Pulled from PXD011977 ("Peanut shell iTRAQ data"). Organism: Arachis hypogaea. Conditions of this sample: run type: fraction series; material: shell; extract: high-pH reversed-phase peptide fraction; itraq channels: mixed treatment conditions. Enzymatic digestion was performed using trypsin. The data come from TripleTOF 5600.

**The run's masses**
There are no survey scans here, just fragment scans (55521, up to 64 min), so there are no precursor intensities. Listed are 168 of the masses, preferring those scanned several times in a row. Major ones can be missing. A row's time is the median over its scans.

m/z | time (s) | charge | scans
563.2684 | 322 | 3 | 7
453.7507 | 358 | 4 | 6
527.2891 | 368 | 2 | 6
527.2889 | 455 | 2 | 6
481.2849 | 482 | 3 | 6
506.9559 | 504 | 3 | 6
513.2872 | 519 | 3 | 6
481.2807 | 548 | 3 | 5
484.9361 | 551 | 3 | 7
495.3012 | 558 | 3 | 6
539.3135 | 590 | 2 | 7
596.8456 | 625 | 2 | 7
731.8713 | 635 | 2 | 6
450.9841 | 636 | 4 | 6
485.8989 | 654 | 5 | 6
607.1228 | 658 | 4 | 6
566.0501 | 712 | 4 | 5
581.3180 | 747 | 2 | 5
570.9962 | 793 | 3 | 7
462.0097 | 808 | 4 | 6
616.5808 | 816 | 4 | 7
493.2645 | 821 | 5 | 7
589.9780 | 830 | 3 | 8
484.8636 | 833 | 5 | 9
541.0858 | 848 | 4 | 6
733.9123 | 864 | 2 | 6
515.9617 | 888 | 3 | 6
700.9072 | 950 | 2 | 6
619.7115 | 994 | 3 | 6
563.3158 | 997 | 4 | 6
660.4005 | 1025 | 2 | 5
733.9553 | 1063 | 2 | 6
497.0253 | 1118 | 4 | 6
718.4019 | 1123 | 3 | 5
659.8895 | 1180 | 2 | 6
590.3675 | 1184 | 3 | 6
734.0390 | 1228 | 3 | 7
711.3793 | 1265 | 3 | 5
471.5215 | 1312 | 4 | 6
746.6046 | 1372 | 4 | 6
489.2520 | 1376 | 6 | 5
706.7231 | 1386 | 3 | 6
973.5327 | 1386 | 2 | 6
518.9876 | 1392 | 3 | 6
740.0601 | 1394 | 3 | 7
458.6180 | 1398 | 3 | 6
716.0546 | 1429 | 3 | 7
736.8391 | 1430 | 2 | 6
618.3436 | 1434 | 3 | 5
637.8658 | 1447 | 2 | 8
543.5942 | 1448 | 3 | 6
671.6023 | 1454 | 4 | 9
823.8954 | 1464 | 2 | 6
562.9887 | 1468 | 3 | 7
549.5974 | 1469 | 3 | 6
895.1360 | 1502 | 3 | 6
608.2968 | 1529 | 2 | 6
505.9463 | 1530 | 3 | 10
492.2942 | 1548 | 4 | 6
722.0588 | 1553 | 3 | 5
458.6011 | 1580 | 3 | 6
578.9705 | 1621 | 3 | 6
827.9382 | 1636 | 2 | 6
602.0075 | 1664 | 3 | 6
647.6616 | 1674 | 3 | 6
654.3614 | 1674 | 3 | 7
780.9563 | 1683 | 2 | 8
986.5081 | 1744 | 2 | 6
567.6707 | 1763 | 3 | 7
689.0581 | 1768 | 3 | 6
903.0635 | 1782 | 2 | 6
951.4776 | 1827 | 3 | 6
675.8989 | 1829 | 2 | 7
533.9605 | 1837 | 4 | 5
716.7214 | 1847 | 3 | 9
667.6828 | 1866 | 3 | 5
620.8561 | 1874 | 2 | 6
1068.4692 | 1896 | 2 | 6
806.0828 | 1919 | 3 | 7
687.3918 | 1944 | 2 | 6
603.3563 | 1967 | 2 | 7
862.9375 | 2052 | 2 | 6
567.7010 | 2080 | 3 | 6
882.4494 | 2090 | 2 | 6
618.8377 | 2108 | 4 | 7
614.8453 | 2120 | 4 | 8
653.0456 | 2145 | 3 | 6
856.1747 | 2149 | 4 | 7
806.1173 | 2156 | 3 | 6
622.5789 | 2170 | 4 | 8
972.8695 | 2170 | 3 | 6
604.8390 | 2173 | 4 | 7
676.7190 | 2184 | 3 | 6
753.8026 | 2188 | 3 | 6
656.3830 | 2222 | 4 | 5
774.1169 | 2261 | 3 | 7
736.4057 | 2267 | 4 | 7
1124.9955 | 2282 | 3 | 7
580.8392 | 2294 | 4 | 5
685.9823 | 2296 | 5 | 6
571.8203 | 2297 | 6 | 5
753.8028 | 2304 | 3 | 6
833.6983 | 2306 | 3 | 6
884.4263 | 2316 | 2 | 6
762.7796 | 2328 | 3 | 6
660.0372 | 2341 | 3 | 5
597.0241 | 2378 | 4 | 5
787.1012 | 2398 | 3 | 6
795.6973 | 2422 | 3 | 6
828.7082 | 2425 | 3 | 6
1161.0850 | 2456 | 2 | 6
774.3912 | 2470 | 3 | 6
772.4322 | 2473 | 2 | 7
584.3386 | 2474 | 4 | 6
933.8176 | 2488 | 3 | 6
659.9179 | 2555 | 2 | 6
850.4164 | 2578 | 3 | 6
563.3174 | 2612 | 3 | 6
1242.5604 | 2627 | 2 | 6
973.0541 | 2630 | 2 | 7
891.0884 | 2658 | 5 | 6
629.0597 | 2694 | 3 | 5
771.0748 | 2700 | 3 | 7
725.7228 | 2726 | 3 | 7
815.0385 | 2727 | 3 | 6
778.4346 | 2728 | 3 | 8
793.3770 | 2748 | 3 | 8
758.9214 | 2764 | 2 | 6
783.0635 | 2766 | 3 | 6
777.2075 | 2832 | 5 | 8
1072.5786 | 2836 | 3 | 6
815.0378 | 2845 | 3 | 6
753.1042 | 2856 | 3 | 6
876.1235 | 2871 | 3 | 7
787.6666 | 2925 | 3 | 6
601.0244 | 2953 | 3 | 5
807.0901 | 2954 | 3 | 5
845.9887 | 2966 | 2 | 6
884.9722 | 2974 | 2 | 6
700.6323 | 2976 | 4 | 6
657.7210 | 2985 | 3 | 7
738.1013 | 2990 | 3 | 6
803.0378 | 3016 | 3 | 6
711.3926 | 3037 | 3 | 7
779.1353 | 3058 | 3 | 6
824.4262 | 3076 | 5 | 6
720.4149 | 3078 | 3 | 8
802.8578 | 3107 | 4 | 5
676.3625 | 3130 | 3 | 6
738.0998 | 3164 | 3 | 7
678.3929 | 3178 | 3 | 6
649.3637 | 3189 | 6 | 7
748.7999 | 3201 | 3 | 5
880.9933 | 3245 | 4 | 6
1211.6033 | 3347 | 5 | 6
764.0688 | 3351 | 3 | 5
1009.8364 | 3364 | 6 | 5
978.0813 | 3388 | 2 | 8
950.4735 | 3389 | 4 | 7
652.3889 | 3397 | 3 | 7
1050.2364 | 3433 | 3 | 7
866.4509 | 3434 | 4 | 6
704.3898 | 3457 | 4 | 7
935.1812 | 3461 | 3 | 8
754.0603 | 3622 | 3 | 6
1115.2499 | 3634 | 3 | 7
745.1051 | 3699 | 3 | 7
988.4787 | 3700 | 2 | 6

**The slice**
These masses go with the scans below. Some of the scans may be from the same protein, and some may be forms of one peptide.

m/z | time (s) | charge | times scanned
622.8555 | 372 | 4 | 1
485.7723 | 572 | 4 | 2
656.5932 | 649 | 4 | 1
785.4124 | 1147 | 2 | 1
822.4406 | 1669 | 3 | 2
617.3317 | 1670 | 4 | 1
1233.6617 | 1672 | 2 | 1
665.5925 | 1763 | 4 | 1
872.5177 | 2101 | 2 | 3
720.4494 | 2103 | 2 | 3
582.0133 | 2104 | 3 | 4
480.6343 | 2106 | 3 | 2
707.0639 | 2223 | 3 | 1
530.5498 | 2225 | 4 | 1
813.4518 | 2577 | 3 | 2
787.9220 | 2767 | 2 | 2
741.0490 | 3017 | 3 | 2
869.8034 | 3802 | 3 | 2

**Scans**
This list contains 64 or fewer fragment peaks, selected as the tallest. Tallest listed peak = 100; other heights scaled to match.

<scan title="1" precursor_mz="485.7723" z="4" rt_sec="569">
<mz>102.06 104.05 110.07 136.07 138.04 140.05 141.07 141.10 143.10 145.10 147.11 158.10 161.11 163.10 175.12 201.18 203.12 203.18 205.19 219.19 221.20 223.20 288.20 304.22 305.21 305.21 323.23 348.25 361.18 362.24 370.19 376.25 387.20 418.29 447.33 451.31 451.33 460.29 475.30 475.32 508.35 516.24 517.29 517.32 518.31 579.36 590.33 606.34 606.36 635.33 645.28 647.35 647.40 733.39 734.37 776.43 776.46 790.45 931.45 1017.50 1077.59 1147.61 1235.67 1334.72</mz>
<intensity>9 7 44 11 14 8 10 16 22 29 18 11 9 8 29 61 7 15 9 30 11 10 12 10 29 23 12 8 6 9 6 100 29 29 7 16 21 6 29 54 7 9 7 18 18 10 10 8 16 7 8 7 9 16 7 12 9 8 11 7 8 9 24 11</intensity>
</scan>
Assignment: (itraq8)-AVMVSAK(itraq8)EEPDR, probability 99%
Protein: K Homology domain-containing protein (Ahy_B02g058390, A0A445AEI9)
Fragment matches: 102.06 imm. E, 104.05 imm. M, 175.12 y1, 305.21 tag ion, 348.25 a1, 376.25 b1, 387.20 y3, 475.32 b2, 516.24 y4, 606.36 b3, 645.28 y5, 733.39 y10 2+, 1077.59 y6, 1235.67 y8, 1334.72 y9

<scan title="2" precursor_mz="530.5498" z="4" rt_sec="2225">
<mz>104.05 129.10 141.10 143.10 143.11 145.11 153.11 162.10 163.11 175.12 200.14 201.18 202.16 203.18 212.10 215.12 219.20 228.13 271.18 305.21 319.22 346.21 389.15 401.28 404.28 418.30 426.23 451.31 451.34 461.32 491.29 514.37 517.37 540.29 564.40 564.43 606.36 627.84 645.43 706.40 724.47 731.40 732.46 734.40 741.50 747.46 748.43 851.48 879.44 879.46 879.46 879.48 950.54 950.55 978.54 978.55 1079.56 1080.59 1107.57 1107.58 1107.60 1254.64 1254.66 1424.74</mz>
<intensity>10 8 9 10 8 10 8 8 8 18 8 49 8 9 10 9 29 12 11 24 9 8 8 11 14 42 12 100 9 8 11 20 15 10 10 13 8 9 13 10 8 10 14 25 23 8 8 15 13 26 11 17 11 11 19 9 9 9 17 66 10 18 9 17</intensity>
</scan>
Assignment: (itraq8)-RTEGMVEFIGMLK(itraq8), probability 99%
Protein: ADP-ribosylation factor GTPase-activating protein (Ahy_Scaffold6g107844, A0A444WNZ6)
Fragment matches: 104.05 imm. M, 305.21 tag ion, 346.21 b3 2+, 451.31 y1, 461.32 b1, 564.40 y2, 731.40 b4-NH3, 748.43 b4, 879.46 b5, 950.54 a6, 978.54 b6, 1107.57 b7, 1254.64 b8, 1424.74 b10

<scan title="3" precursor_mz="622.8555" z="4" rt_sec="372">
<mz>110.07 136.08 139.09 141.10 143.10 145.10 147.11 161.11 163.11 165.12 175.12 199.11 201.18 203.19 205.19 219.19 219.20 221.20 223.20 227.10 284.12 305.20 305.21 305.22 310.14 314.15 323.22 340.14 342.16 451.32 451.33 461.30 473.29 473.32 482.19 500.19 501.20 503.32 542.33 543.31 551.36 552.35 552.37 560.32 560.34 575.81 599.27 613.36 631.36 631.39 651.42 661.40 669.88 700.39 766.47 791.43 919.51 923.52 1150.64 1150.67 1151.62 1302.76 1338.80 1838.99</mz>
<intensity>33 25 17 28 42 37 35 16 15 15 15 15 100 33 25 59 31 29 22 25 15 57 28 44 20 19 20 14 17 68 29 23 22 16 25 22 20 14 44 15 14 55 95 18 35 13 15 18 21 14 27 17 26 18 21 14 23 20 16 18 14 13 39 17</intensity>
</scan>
Assignment: (itraq8)-PASASTSK(itraq8)PEGTDVTK(itraq8), probability 80%
Protein: Protein disulfide-isomerase (Ahy_B08g094091, A0A444Y833), if the peptide is right
Fragment matches: 284.12 int PEG, 451.32 y1, 542.33 b3-H2O, 552.37 y2, 560.34 b3, 575.81 y8 2+, 599.27 int PEGTDV, 613.36 b4-H2O, 631.36 b4, 700.39 b5-H2O, 766.47 y4, 1150.64 y8, 1338.80 b8

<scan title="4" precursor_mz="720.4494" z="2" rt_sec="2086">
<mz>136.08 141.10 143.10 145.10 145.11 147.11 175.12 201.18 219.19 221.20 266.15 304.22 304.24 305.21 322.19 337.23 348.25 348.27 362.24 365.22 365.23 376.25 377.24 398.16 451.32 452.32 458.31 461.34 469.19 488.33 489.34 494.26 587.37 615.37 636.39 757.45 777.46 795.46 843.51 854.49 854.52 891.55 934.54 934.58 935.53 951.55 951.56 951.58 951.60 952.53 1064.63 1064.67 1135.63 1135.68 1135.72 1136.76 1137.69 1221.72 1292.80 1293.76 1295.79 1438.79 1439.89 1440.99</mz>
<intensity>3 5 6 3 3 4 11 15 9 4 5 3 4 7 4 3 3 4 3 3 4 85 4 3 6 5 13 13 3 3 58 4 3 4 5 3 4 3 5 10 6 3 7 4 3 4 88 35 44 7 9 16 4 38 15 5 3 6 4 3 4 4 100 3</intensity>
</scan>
Assignment: (itraq8)-AIPPAVEGLLR, probability 99%
Protein: K Homology domain-containing protein (Ahy_B02g058390, A0A445AEI9)
Fragment matches: 175.12 y1, 266.15 int PPA, 348.25 a1, 365.22 int PPAV, 376.25 b1, 458.31 y4, 461.34 a2, 489.34 b2, 494.26 int PPAVE, 757.45 y7, 854.52 y8, 934.54 y9-NH3, 951.56 y9, 1064.63 y10, 1439.89 precursor

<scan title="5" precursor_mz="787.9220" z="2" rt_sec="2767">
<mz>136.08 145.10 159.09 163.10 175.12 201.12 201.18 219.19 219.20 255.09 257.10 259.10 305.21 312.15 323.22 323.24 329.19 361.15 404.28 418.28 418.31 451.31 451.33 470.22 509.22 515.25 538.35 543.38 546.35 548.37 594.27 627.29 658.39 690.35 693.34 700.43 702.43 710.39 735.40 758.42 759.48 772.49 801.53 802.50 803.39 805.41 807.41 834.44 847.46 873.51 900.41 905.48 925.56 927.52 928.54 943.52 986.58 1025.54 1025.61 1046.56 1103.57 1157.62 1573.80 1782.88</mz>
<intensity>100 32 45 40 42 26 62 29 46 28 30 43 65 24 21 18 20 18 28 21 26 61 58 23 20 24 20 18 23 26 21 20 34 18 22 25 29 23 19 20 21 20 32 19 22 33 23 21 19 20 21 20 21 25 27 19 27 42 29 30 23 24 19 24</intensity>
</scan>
Assignment: no peptide assigned

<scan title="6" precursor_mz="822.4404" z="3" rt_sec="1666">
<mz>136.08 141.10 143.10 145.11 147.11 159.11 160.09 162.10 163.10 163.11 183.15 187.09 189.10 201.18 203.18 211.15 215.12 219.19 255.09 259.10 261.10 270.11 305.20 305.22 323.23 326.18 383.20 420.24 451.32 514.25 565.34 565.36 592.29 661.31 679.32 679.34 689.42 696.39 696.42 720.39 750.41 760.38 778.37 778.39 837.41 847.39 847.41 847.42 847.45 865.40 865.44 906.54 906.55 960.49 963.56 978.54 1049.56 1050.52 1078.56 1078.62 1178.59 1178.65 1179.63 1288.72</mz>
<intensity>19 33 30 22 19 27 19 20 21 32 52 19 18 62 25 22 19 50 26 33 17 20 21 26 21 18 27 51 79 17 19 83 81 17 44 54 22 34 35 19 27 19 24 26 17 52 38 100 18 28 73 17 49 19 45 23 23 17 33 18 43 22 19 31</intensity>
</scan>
Assignment: (itraq8)-DGDSVSIAEPLNGPLMNK(itraq8), probability 99%
Protein: CN hydrolase domain-containing protein (Ahy_B09g099521, A0A444XU14)
Fragment matches: 420.24 b1, 451.32 y1, 565.36 y2, 592.29 b3, 661.31 b4-H2O, 679.32 b4, 696.39 y3, 760.38 b5-H2O, 778.39 b5, 847.41 b6-H2O, 906.54 y5, 960.49 b7-H2O, 963.56 y6, 1049.56 b8, 1178.59 b9

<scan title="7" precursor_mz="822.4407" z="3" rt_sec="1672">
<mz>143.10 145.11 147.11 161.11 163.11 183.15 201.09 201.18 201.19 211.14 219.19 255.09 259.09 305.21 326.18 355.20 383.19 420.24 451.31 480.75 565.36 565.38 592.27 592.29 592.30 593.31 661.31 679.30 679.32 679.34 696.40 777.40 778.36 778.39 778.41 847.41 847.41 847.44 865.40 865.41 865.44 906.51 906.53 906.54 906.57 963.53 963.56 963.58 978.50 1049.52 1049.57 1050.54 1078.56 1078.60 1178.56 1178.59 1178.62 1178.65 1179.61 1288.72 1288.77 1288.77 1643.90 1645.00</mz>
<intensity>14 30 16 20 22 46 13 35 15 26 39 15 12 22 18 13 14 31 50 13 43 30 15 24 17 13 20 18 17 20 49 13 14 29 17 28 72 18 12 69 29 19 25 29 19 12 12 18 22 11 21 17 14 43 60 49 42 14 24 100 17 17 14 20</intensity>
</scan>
Same precursor as scan 6 and at about the same time. Recurring here: scan 6's b4, b5, b9, y1, y2, y3, y5 and y6.
Assignment: (itraq8)-DGDSVSIAEPLNGPLMNK(itraq8), probability 99%
Protein: CN hydrolase domain-containing protein (Ahy_B09g099521, A0A444XU14)
Fragment matches: 420.24 b1, 451.31 y1, 565.36 y2, 592.29 b3, 661.31 b4-H2O, 679.32 b4, 696.40 y3, 778.39 b5, 847.41 b6-H2O, 865.41 b6, 906.54 y5, 963.56 y6, 978.50 b7, 1178.59 b9

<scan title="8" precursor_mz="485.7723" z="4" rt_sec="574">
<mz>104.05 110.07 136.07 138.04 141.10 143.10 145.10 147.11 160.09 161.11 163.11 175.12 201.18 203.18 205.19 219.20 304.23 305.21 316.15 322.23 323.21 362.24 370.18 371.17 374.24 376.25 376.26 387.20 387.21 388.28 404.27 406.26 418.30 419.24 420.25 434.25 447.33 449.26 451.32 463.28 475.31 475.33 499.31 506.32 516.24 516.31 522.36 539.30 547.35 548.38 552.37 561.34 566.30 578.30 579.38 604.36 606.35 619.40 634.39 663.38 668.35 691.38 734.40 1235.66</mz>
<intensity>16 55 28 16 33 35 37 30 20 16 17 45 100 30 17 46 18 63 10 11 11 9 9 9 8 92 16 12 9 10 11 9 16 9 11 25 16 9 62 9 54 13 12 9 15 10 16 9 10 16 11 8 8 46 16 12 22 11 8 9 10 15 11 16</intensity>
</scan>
The same precursor as scan 1 and at about the same time. Recurring here: that scan's b1, b2, b3, y1, y3, y4 and y8.
Assignment: (itraq8)-AVMVSAK(itraq8)EEPDR, probability 99%
Protein: K Homology domain-containing protein (Ahy_B02g058390, A0A445AEI9)
Fragment matches: 104.05 imm. M, 175.12 y1, 305.21 tag ion, 376.25 b1, 387.20 y3, 447.33 a2, 475.31 b2, 516.24 y4, 539.30 y6 2+, 566.30 y7-NH3 2+, 606.35 b3, 1235.66 y8

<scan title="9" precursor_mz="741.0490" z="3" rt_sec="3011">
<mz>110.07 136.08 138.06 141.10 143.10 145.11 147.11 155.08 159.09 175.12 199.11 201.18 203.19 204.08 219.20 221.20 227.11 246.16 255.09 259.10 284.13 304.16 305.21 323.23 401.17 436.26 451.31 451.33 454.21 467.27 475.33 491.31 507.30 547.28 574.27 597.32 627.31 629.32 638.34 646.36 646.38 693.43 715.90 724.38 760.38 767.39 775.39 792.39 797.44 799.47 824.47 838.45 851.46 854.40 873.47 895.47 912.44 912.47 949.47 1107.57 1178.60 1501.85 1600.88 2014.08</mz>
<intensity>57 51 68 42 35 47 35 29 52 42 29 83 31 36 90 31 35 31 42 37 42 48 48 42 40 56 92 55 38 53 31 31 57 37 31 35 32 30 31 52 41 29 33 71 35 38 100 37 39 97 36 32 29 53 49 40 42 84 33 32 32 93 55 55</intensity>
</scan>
Assignment: (itraq8)-MAMESLASALHEVTAEAR, probability 99%
Protein: WEB family protein (Ahy_A05g024893, A0A445D6Z3)
Fragment matches: 110.07 imm. H, 175.12 y1, 246.16 y2, 305.21 tag ion, 436.26 b1, 507.30 b2, 547.28 y5, 629.32 y6-NH3, 638.34 b3, 646.36 y6, 775.39 y7, 792.39 y15 2+, 854.40 b5, 912.44 y8, 949.47 b6-H2O, 1107.57 b8-H2O, 1178.60 b9-H2O

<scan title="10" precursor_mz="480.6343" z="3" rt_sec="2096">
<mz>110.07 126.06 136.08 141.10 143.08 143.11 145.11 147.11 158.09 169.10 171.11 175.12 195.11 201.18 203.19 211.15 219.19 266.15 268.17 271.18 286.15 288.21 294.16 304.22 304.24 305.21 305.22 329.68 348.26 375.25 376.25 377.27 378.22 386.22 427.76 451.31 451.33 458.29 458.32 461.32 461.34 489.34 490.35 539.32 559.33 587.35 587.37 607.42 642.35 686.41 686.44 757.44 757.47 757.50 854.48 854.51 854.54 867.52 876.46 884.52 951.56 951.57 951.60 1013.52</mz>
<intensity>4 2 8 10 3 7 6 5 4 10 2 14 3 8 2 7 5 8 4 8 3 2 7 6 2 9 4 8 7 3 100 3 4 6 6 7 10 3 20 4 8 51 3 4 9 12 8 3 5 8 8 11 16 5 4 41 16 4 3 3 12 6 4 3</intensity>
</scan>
Same neutral mass as scan 4, in a different charge state and at about the same time. Recurring here: scan 4's b1, b2, y1, y4, y7, y8 and y9.
Assignment: (itraq8)-AIPPAVEGLLR, probability 99%
Protein: K Homology domain-containing protein (Ahy_B02g058390, A0A445AEI9)
Fragment matches: 141.10 int PA-CO, 158.09 y1-NH3, 169.10 int PA, 171.11 int AV, 175.12 y1, 195.11 int PP, 266.15 int PPA, 271.18 y2-NH3, 288.21 y2, 348.26 a1, 376.25 b1, 427.76 y8 2+, 458.32 y4, 461.34 a2, 489.34 b2, 587.35 y5, 686.41 y6, 757.47 y7, 854.51 y8, 951.56 y9

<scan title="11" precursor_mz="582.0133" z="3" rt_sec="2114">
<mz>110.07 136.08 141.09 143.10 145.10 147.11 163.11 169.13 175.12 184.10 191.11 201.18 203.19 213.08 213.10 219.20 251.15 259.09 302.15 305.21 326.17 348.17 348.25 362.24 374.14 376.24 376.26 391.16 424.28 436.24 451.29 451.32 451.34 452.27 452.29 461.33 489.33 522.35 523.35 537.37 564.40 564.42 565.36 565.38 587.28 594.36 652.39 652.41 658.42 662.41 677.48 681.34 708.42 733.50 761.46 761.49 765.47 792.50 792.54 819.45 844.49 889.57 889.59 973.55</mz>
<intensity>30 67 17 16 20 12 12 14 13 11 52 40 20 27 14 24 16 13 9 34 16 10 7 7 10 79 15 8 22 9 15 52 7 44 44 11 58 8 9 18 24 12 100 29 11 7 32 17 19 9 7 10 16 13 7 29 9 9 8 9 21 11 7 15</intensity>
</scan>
Assignment: (itraq8)-FLPVFQDAAK(itraq8), probability 99%
Protein: Protein disulfide-isomerase (Ahy_B08g094091, A0A444Y833)
Fragment matches: 305.21 tag ion, 391.16 int FQD, 424.28 a1, 451.32 y1, 452.29 b1, 522.35 y2, 537.37 a2, 565.36 b2, 662.41 b3, 708.42 y4, 761.49 b4, 819.45 y5-NH3

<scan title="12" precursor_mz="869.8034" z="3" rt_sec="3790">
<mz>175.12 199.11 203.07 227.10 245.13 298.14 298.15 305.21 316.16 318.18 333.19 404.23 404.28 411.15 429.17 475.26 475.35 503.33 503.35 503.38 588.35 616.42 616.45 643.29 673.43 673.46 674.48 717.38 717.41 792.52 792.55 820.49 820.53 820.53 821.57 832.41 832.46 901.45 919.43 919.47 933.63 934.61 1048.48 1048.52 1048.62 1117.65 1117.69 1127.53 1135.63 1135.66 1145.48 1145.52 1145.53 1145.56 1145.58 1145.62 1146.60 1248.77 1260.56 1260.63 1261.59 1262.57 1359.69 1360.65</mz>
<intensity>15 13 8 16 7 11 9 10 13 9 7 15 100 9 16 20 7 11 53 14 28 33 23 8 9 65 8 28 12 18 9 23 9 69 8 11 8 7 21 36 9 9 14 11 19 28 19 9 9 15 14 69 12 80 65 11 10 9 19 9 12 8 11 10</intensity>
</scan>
Assignment: (itraq8)-VVLGFLN(deam)SLVDPESDELAAASR, probability 98%
Protein: a variant or close relative of Protein disulfide-isomerase (Ahy_B08g094091, A0A444Y833)
Fragment matches: 175.12 y1, 227.10 int PE, 245.13 y2-NH3, 305.21 tag ion, 316.16 y3-NH3, 318.18 int LGF, 333.19 y3, 404.23 y4, 404.28 b1, 475.26 y5, 475.35 a2, 503.35 b2, 588.35 y6, 616.42 b3, 673.46 b4, 717.38 y7, 820.53 b5, 832.41 y8, 901.45 y9-H2O, 919.43 y9, 933.63 b6, 1048.48 y10, 1048.62 b7, 1117.65 b8-H2O, 1127.53 y11-H2O, 1135.66 b8, 1145.53 y11, 1248.77 b9, 1260.56 y12

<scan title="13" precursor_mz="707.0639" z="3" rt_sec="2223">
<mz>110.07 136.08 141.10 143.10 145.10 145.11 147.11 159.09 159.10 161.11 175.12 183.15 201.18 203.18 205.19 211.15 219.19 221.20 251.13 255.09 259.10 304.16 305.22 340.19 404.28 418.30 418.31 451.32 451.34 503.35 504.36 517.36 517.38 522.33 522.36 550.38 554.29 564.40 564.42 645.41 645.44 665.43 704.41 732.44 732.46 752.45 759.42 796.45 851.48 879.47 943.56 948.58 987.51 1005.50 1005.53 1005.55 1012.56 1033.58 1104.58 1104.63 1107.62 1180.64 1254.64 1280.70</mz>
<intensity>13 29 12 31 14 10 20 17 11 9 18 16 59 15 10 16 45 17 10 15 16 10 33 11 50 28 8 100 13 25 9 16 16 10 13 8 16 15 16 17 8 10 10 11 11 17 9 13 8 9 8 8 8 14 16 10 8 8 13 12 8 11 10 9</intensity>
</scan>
The same neutral mass as scan 2, at another charge and at about the same time. Recurring here: that scan's b5, b8, y1 and y2.
Assignment: (itraq8)-RTEGMVEFIGMLK(itraq8), probability 99%
Protein: ADP-ribosylation factor GTPase-activating protein (Ahy_Scaffold6g107844, A0A444WNZ6)
Fragment matches: 451.32 y1, 554.29 b7 2+, 564.40 y2, 752.45 y4, 879.47 b5, 1254.64 b8

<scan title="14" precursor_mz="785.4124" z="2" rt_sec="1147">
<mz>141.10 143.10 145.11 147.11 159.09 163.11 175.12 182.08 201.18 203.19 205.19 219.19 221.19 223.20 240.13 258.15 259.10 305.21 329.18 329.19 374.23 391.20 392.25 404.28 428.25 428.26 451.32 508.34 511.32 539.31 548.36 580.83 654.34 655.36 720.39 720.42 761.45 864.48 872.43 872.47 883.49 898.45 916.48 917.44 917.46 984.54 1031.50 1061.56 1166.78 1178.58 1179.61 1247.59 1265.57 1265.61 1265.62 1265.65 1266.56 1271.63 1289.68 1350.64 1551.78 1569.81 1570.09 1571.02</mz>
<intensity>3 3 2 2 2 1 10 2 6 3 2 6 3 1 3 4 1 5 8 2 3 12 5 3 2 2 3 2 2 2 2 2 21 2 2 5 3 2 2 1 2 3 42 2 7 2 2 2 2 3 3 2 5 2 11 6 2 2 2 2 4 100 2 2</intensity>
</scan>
Assignment: (itraq8)-SFDPITVDTDR, probability 99%
Protein: Protein disulfide-isomerase (Ahy_B08g094091, A0A444Y833)
Fragment matches: 175.12 y1, 391.20 y3, 392.25 b1, 511.32 a2, 539.31 b2, 654.34 b3, 864.48 b5, 898.45 y8-H2O, 916.48 y8, 1031.50 y9, 1178.58 y10, 1179.61 b8, 1569.81 precursor

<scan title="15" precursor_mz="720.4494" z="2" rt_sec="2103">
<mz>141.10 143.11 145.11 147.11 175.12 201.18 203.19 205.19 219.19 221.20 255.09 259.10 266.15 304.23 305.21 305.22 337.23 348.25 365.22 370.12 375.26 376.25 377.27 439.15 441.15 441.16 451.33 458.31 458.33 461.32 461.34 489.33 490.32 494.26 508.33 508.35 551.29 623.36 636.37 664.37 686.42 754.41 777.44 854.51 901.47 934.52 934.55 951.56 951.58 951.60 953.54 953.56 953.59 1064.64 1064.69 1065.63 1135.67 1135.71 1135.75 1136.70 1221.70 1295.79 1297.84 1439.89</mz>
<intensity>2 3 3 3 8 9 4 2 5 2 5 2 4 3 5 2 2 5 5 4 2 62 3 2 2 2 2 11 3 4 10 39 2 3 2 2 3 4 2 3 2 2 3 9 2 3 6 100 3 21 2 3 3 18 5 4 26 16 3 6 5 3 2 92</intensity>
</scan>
The same precursor as scan 4 and at about the same time. Recurring here: scan 4's b1, b2, y1, y4, y8, y9 and y10.
Assignment: (itraq8)-AIPPAVEGLLR, probability 99%
Protein: K Homology domain-containing protein (Ahy_B02g058390, A0A445AEI9)
Fragment matches: 175.12 y1, 305.21 tag ion, 348.25 a1, 376.25 b1, 458.31 y4, 461.34 a2, 489.33 b2, 494.26 int PPAVE, 551.29 int PPAVEG, 686.42 y6, 854.51 y8, 951.56 y9, 1064.64 y10, 1439.89 precursor

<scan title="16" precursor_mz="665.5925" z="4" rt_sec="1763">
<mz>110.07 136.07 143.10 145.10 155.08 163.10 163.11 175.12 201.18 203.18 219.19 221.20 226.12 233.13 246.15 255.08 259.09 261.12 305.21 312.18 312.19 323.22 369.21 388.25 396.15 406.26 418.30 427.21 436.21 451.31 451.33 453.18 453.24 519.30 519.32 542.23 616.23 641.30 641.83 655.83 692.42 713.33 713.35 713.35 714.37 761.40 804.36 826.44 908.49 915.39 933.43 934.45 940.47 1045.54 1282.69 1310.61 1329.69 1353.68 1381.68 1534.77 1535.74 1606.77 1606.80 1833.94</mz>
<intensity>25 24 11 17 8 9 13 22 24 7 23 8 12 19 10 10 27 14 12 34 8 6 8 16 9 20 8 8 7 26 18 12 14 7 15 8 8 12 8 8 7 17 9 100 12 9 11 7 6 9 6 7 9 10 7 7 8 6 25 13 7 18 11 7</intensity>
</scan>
Assignment: (itraq8)-TPEEFHAGHAPGAINIPYMFR, probability 99%
Protein: Rhodanese domain-containing protein (Ahy_Scaffold1g107174, A0A444WUW5)
Fragment matches: 110.07 imm. H, 136.07 imm. Y, 175.12 y1, 226.12 int APG, 406.26 b1, 655.83 b9 2+, 713.35 y5, 761.40 b4, 826.44 y6, 940.47 y7, 1045.54 b6, 1381.68 b10, 1535.74 b12, 1606.80 b13, 1833.94 b15

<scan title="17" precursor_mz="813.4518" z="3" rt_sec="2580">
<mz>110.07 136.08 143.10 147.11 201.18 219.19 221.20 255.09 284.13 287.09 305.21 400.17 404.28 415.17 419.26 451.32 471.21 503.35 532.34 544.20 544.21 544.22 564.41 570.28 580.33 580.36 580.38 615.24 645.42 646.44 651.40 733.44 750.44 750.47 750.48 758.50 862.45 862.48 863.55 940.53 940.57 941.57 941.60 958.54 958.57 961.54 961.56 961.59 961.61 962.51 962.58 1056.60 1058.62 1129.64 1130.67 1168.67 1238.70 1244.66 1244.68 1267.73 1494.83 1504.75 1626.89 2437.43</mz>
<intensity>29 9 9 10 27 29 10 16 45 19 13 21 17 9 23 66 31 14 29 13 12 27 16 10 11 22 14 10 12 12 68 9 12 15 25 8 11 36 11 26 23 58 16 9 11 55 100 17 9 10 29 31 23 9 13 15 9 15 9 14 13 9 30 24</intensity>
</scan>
Assignment: (itraq8)-VVTEEVPADMEALVAEK(itraq8), probability 99%
Protein: Elongation factor G, mitochondrial (Ahy_B06g085178, A0A444YTR5)
Fragment matches: 404.28 b1, 415.17 int PADM, 451.32 y1, 503.35 b2, 544.21 int PADME, 580.36 y2, 615.24 int PADMEA, 651.40 y3, 733.44 b4, 750.47 y4, 862.48 b5, 863.55 y5, 961.56 b6, 1058.62 b7, 1129.64 b8, 1244.68 b9, 1504.75 b11

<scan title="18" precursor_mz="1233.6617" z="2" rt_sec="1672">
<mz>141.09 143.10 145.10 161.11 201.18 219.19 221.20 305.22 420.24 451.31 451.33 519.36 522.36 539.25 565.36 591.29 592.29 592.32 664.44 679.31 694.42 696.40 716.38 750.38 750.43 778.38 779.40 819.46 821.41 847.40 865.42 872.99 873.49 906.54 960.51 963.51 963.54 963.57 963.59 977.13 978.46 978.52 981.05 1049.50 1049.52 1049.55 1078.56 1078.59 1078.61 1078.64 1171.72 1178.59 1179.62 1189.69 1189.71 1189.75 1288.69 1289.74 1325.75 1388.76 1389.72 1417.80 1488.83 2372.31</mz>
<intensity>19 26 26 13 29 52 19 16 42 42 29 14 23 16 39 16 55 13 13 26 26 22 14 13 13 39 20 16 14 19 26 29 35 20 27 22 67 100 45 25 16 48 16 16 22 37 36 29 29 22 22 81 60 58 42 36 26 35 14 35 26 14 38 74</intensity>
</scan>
Against scan 7, the neutral mass is about 1.01 Da heavier. Shared peaks include that scan's b5, b6, b9, y1, y2, y3, y5 and y6.
Assignment: (itraq8)-DGDSVSIAEPLN(deam)GPLMNK(itraq8), probability 95%
Protein: CN hydrolase domain-containing protein (Ahy_B09g099521, A0A444XU14)
Fragment matches: 420.24 b1, 451.31 y1, 565.36 y2, 592.29 b3, 679.31 b4, 696.40 y3, 778.38 b5, 847.40 b6-H2O, 865.42 b6, 906.54 y5, 963.57 y6, 978.52 b7, 1049.55 b8, 1078.59 y7, 1178.59 b9, 1488.83 y11

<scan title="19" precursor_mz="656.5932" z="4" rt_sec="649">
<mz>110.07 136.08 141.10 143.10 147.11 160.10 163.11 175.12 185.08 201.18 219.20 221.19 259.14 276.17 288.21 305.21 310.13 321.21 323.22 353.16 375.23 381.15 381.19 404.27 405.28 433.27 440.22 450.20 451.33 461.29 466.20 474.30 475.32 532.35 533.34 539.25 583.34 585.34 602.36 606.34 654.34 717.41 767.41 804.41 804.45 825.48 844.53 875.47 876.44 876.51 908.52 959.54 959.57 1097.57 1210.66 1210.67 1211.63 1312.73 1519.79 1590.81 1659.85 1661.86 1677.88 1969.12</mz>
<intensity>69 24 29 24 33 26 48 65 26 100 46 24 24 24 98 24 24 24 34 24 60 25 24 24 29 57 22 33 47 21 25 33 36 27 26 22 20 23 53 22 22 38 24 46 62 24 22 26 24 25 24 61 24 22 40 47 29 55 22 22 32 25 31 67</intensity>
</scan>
Assignment: (itraq8)-QVVNVDHNPPDASAASN(deam)QVVTR, probability 95%
Protein: K Homology domain-containing protein (Ahy_B02g058390, A0A445AEI9)
Fragment matches: 110.07 imm. H, 175.12 y1, 259.14 y2-NH3, 276.17 y2, 305.21 tag ion, 375.23 y3, 405.28 a1, 433.27 b1, 466.20 int NVDH, 474.30 y4, 539.25 int PPDASA, 585.34 y5-NH3, 602.36 y5, 654.34 b9 2+, 804.41 y7, 844.53 b5, 875.47 y8, 959.54 b6, 1210.66 b8, 1519.79 b11, 1590.81 b12, 1659.85 b13-H2O, 1677.88 b13

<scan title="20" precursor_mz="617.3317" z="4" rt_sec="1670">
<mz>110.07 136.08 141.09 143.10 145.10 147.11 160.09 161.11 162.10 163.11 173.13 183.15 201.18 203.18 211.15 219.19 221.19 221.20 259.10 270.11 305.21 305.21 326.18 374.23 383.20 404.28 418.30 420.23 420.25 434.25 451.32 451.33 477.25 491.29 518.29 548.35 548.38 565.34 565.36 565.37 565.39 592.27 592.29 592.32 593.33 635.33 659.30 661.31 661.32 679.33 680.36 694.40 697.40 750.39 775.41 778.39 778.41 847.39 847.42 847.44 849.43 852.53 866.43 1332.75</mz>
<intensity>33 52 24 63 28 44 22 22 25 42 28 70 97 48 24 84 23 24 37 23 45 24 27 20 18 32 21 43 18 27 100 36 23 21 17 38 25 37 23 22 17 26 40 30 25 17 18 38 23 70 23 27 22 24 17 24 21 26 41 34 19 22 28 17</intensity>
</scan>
Same neutral mass as scan 18, in a different charge state and at about the same time. Recurring here: scan 18's b3, b4, b5, y1 and y2.
Assignment: (itraq8)-DGDSVSIAEPLN(deam)GPLMNK(itraq8), probability 60%; alternatively (itraq8)-DGDSVTATAVAEFRYQK(itraq8), probability 15%
Protein: CN hydrolase domain-containing protein (Ahy_B09g099521, A0A444XU14), if the peptide is right
Fragment matches for the leading candidate: 305.21 tag ion, 451.32 y1, 565.36 y2, 592.29 b3, 661.31 b4-H2O, 679.33 b4, 750.39 a5, 778.39 b5, 847.42 b6-H2O

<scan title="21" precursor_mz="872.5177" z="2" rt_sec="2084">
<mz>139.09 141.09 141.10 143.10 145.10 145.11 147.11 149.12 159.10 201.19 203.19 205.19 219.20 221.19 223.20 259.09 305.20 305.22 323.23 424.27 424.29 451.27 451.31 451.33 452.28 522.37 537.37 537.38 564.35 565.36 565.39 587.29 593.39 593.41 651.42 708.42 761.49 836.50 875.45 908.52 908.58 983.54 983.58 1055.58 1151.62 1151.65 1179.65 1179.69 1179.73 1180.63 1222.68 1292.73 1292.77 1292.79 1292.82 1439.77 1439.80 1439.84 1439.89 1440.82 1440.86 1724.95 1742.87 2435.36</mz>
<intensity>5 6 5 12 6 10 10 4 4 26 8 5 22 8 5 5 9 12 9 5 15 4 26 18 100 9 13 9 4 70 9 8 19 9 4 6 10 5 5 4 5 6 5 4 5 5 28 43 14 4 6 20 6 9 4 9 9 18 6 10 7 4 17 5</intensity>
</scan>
Same neutral mass as scan 11, at another charge. The peaks in common include that scan's b1, b2, b4, y1 and y4.
Assignment: (itraq8)-FLPVFQDAAK(itraq8), probability 99%
Protein: Protein disulfide-isomerase (Ahy_B08g094091, A0A444Y833)
Fragment matches: 424.29 a1, 451.31 y1, 452.28 b1, 537.37 a2, 565.36 b2, 593.39 y3, 708.42 y4, 761.49 b4, 983.54 y6, 1151.65 b7, 1179.69 y8, 1222.68 b8, 1292.77 y9

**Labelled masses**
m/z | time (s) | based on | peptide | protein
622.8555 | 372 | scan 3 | (itraq8)-PASASTSK(itraq8)PEGTDVTK(itraq8) (uncertain) | Protein disulfide-isomerase (A0A444Y833), if the peptide is right
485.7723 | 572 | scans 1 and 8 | (itraq8)-AVMVSAK(itraq8)EEPDR | K Homology domain-containing protein (A0A445AEI9)
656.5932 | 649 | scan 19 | (itraq8)-QVVNVDHNPPDASAASN(deam)QVVTR | K Homology domain-containing protein (A0A445AEI9)
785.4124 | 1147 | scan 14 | (itraq8)-SFDPITVDTDR | Protein disulfide-isomerase (A0A444Y833)
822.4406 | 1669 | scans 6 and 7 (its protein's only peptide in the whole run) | (itraq8)-DGDSVSIAEPLNGPLMNK(itraq8) | CN hydrolase domain-containing protein (A0A444XU14) (rests on one peptide)
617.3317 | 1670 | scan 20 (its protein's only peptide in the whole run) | (itraq8)-DGDSVSIAEPLN(deam)GPLMNK(itraq8) (uncertain) | CN hydrolase domain-containing protein (A0A444XU14), if the peptide is right (rests on one peptide)
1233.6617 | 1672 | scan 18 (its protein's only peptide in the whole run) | (itraq8)-DGDSVSIAEPLN(deam)GPLMNK(itraq8) | CN hydrolase domain-containing protein (A0A444XU14) (rests on one peptide)
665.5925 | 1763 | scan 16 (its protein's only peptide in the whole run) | (itraq8)-TPEEFHAGHAPGAINIPYMFR | Rhodanese domain-containing protein (A0A444WUW5) (rests on one peptide)
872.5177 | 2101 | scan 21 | (itraq8)-FLPVFQDAAK(itraq8) | Protein disulfide-isomerase (A0A444Y833)
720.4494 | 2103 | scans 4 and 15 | (itraq8)-AIPPAVEGLLR | K Homology domain-containing protein (A0A445AEI9)
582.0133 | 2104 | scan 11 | (itraq8)-FLPVFQDAAK(itraq8) | Protein disulfide-isomerase (A0A444Y833)
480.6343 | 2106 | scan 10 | (itraq8)-AIPPAVEGLLR | K Homology domain-containing protein (A0A445AEI9)
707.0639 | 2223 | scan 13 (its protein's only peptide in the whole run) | (itraq8)-RTEGMVEFIGMLK(itraq8) | ADP-ribosylation factor GTPase-activating protein (A0A444WNZ6) (rests on one peptide)
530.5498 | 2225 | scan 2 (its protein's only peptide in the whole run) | (itraq8)-RTEGMVEFIGMLK(itraq8) | ADP-ribosylation factor GTPase-activating protein (A0A444WNZ6) (rests on one peptide)
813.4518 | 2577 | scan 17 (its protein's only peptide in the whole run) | (itraq8)-VVTEEVPADMEALVAEK(itraq8) | Elongation factor G, mitochondrial (A0A444YTR5) (rests on one peptide)
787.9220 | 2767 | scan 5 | unknown | -
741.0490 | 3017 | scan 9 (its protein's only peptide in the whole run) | (itraq8)-MAMESLASALHEVTAEAR | WEB family protein (A0A445D6Z3) (rests on one peptide)
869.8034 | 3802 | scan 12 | (itraq8)-VVLGFLN(deam)SLVDPESDELAAASR | a variant or close relative of Protein disulfide-isomerase (A0A444Y833)

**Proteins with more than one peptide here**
- Scans 1, 4, 8, 10, 15 and 19: 3 peptides of K Homology domain-containing protein (Ahy_B02g058390, A0A445AEI9). These scans cover residues 172-194 and 198-219 of its 515 residues.
- Scans 11, 12, 14 and 21: 3 peptides of Protein disulfide-isomerase (Ahy_B08g094091, A0A444Y833) or of its close relatives. Scan 3 may belong here too.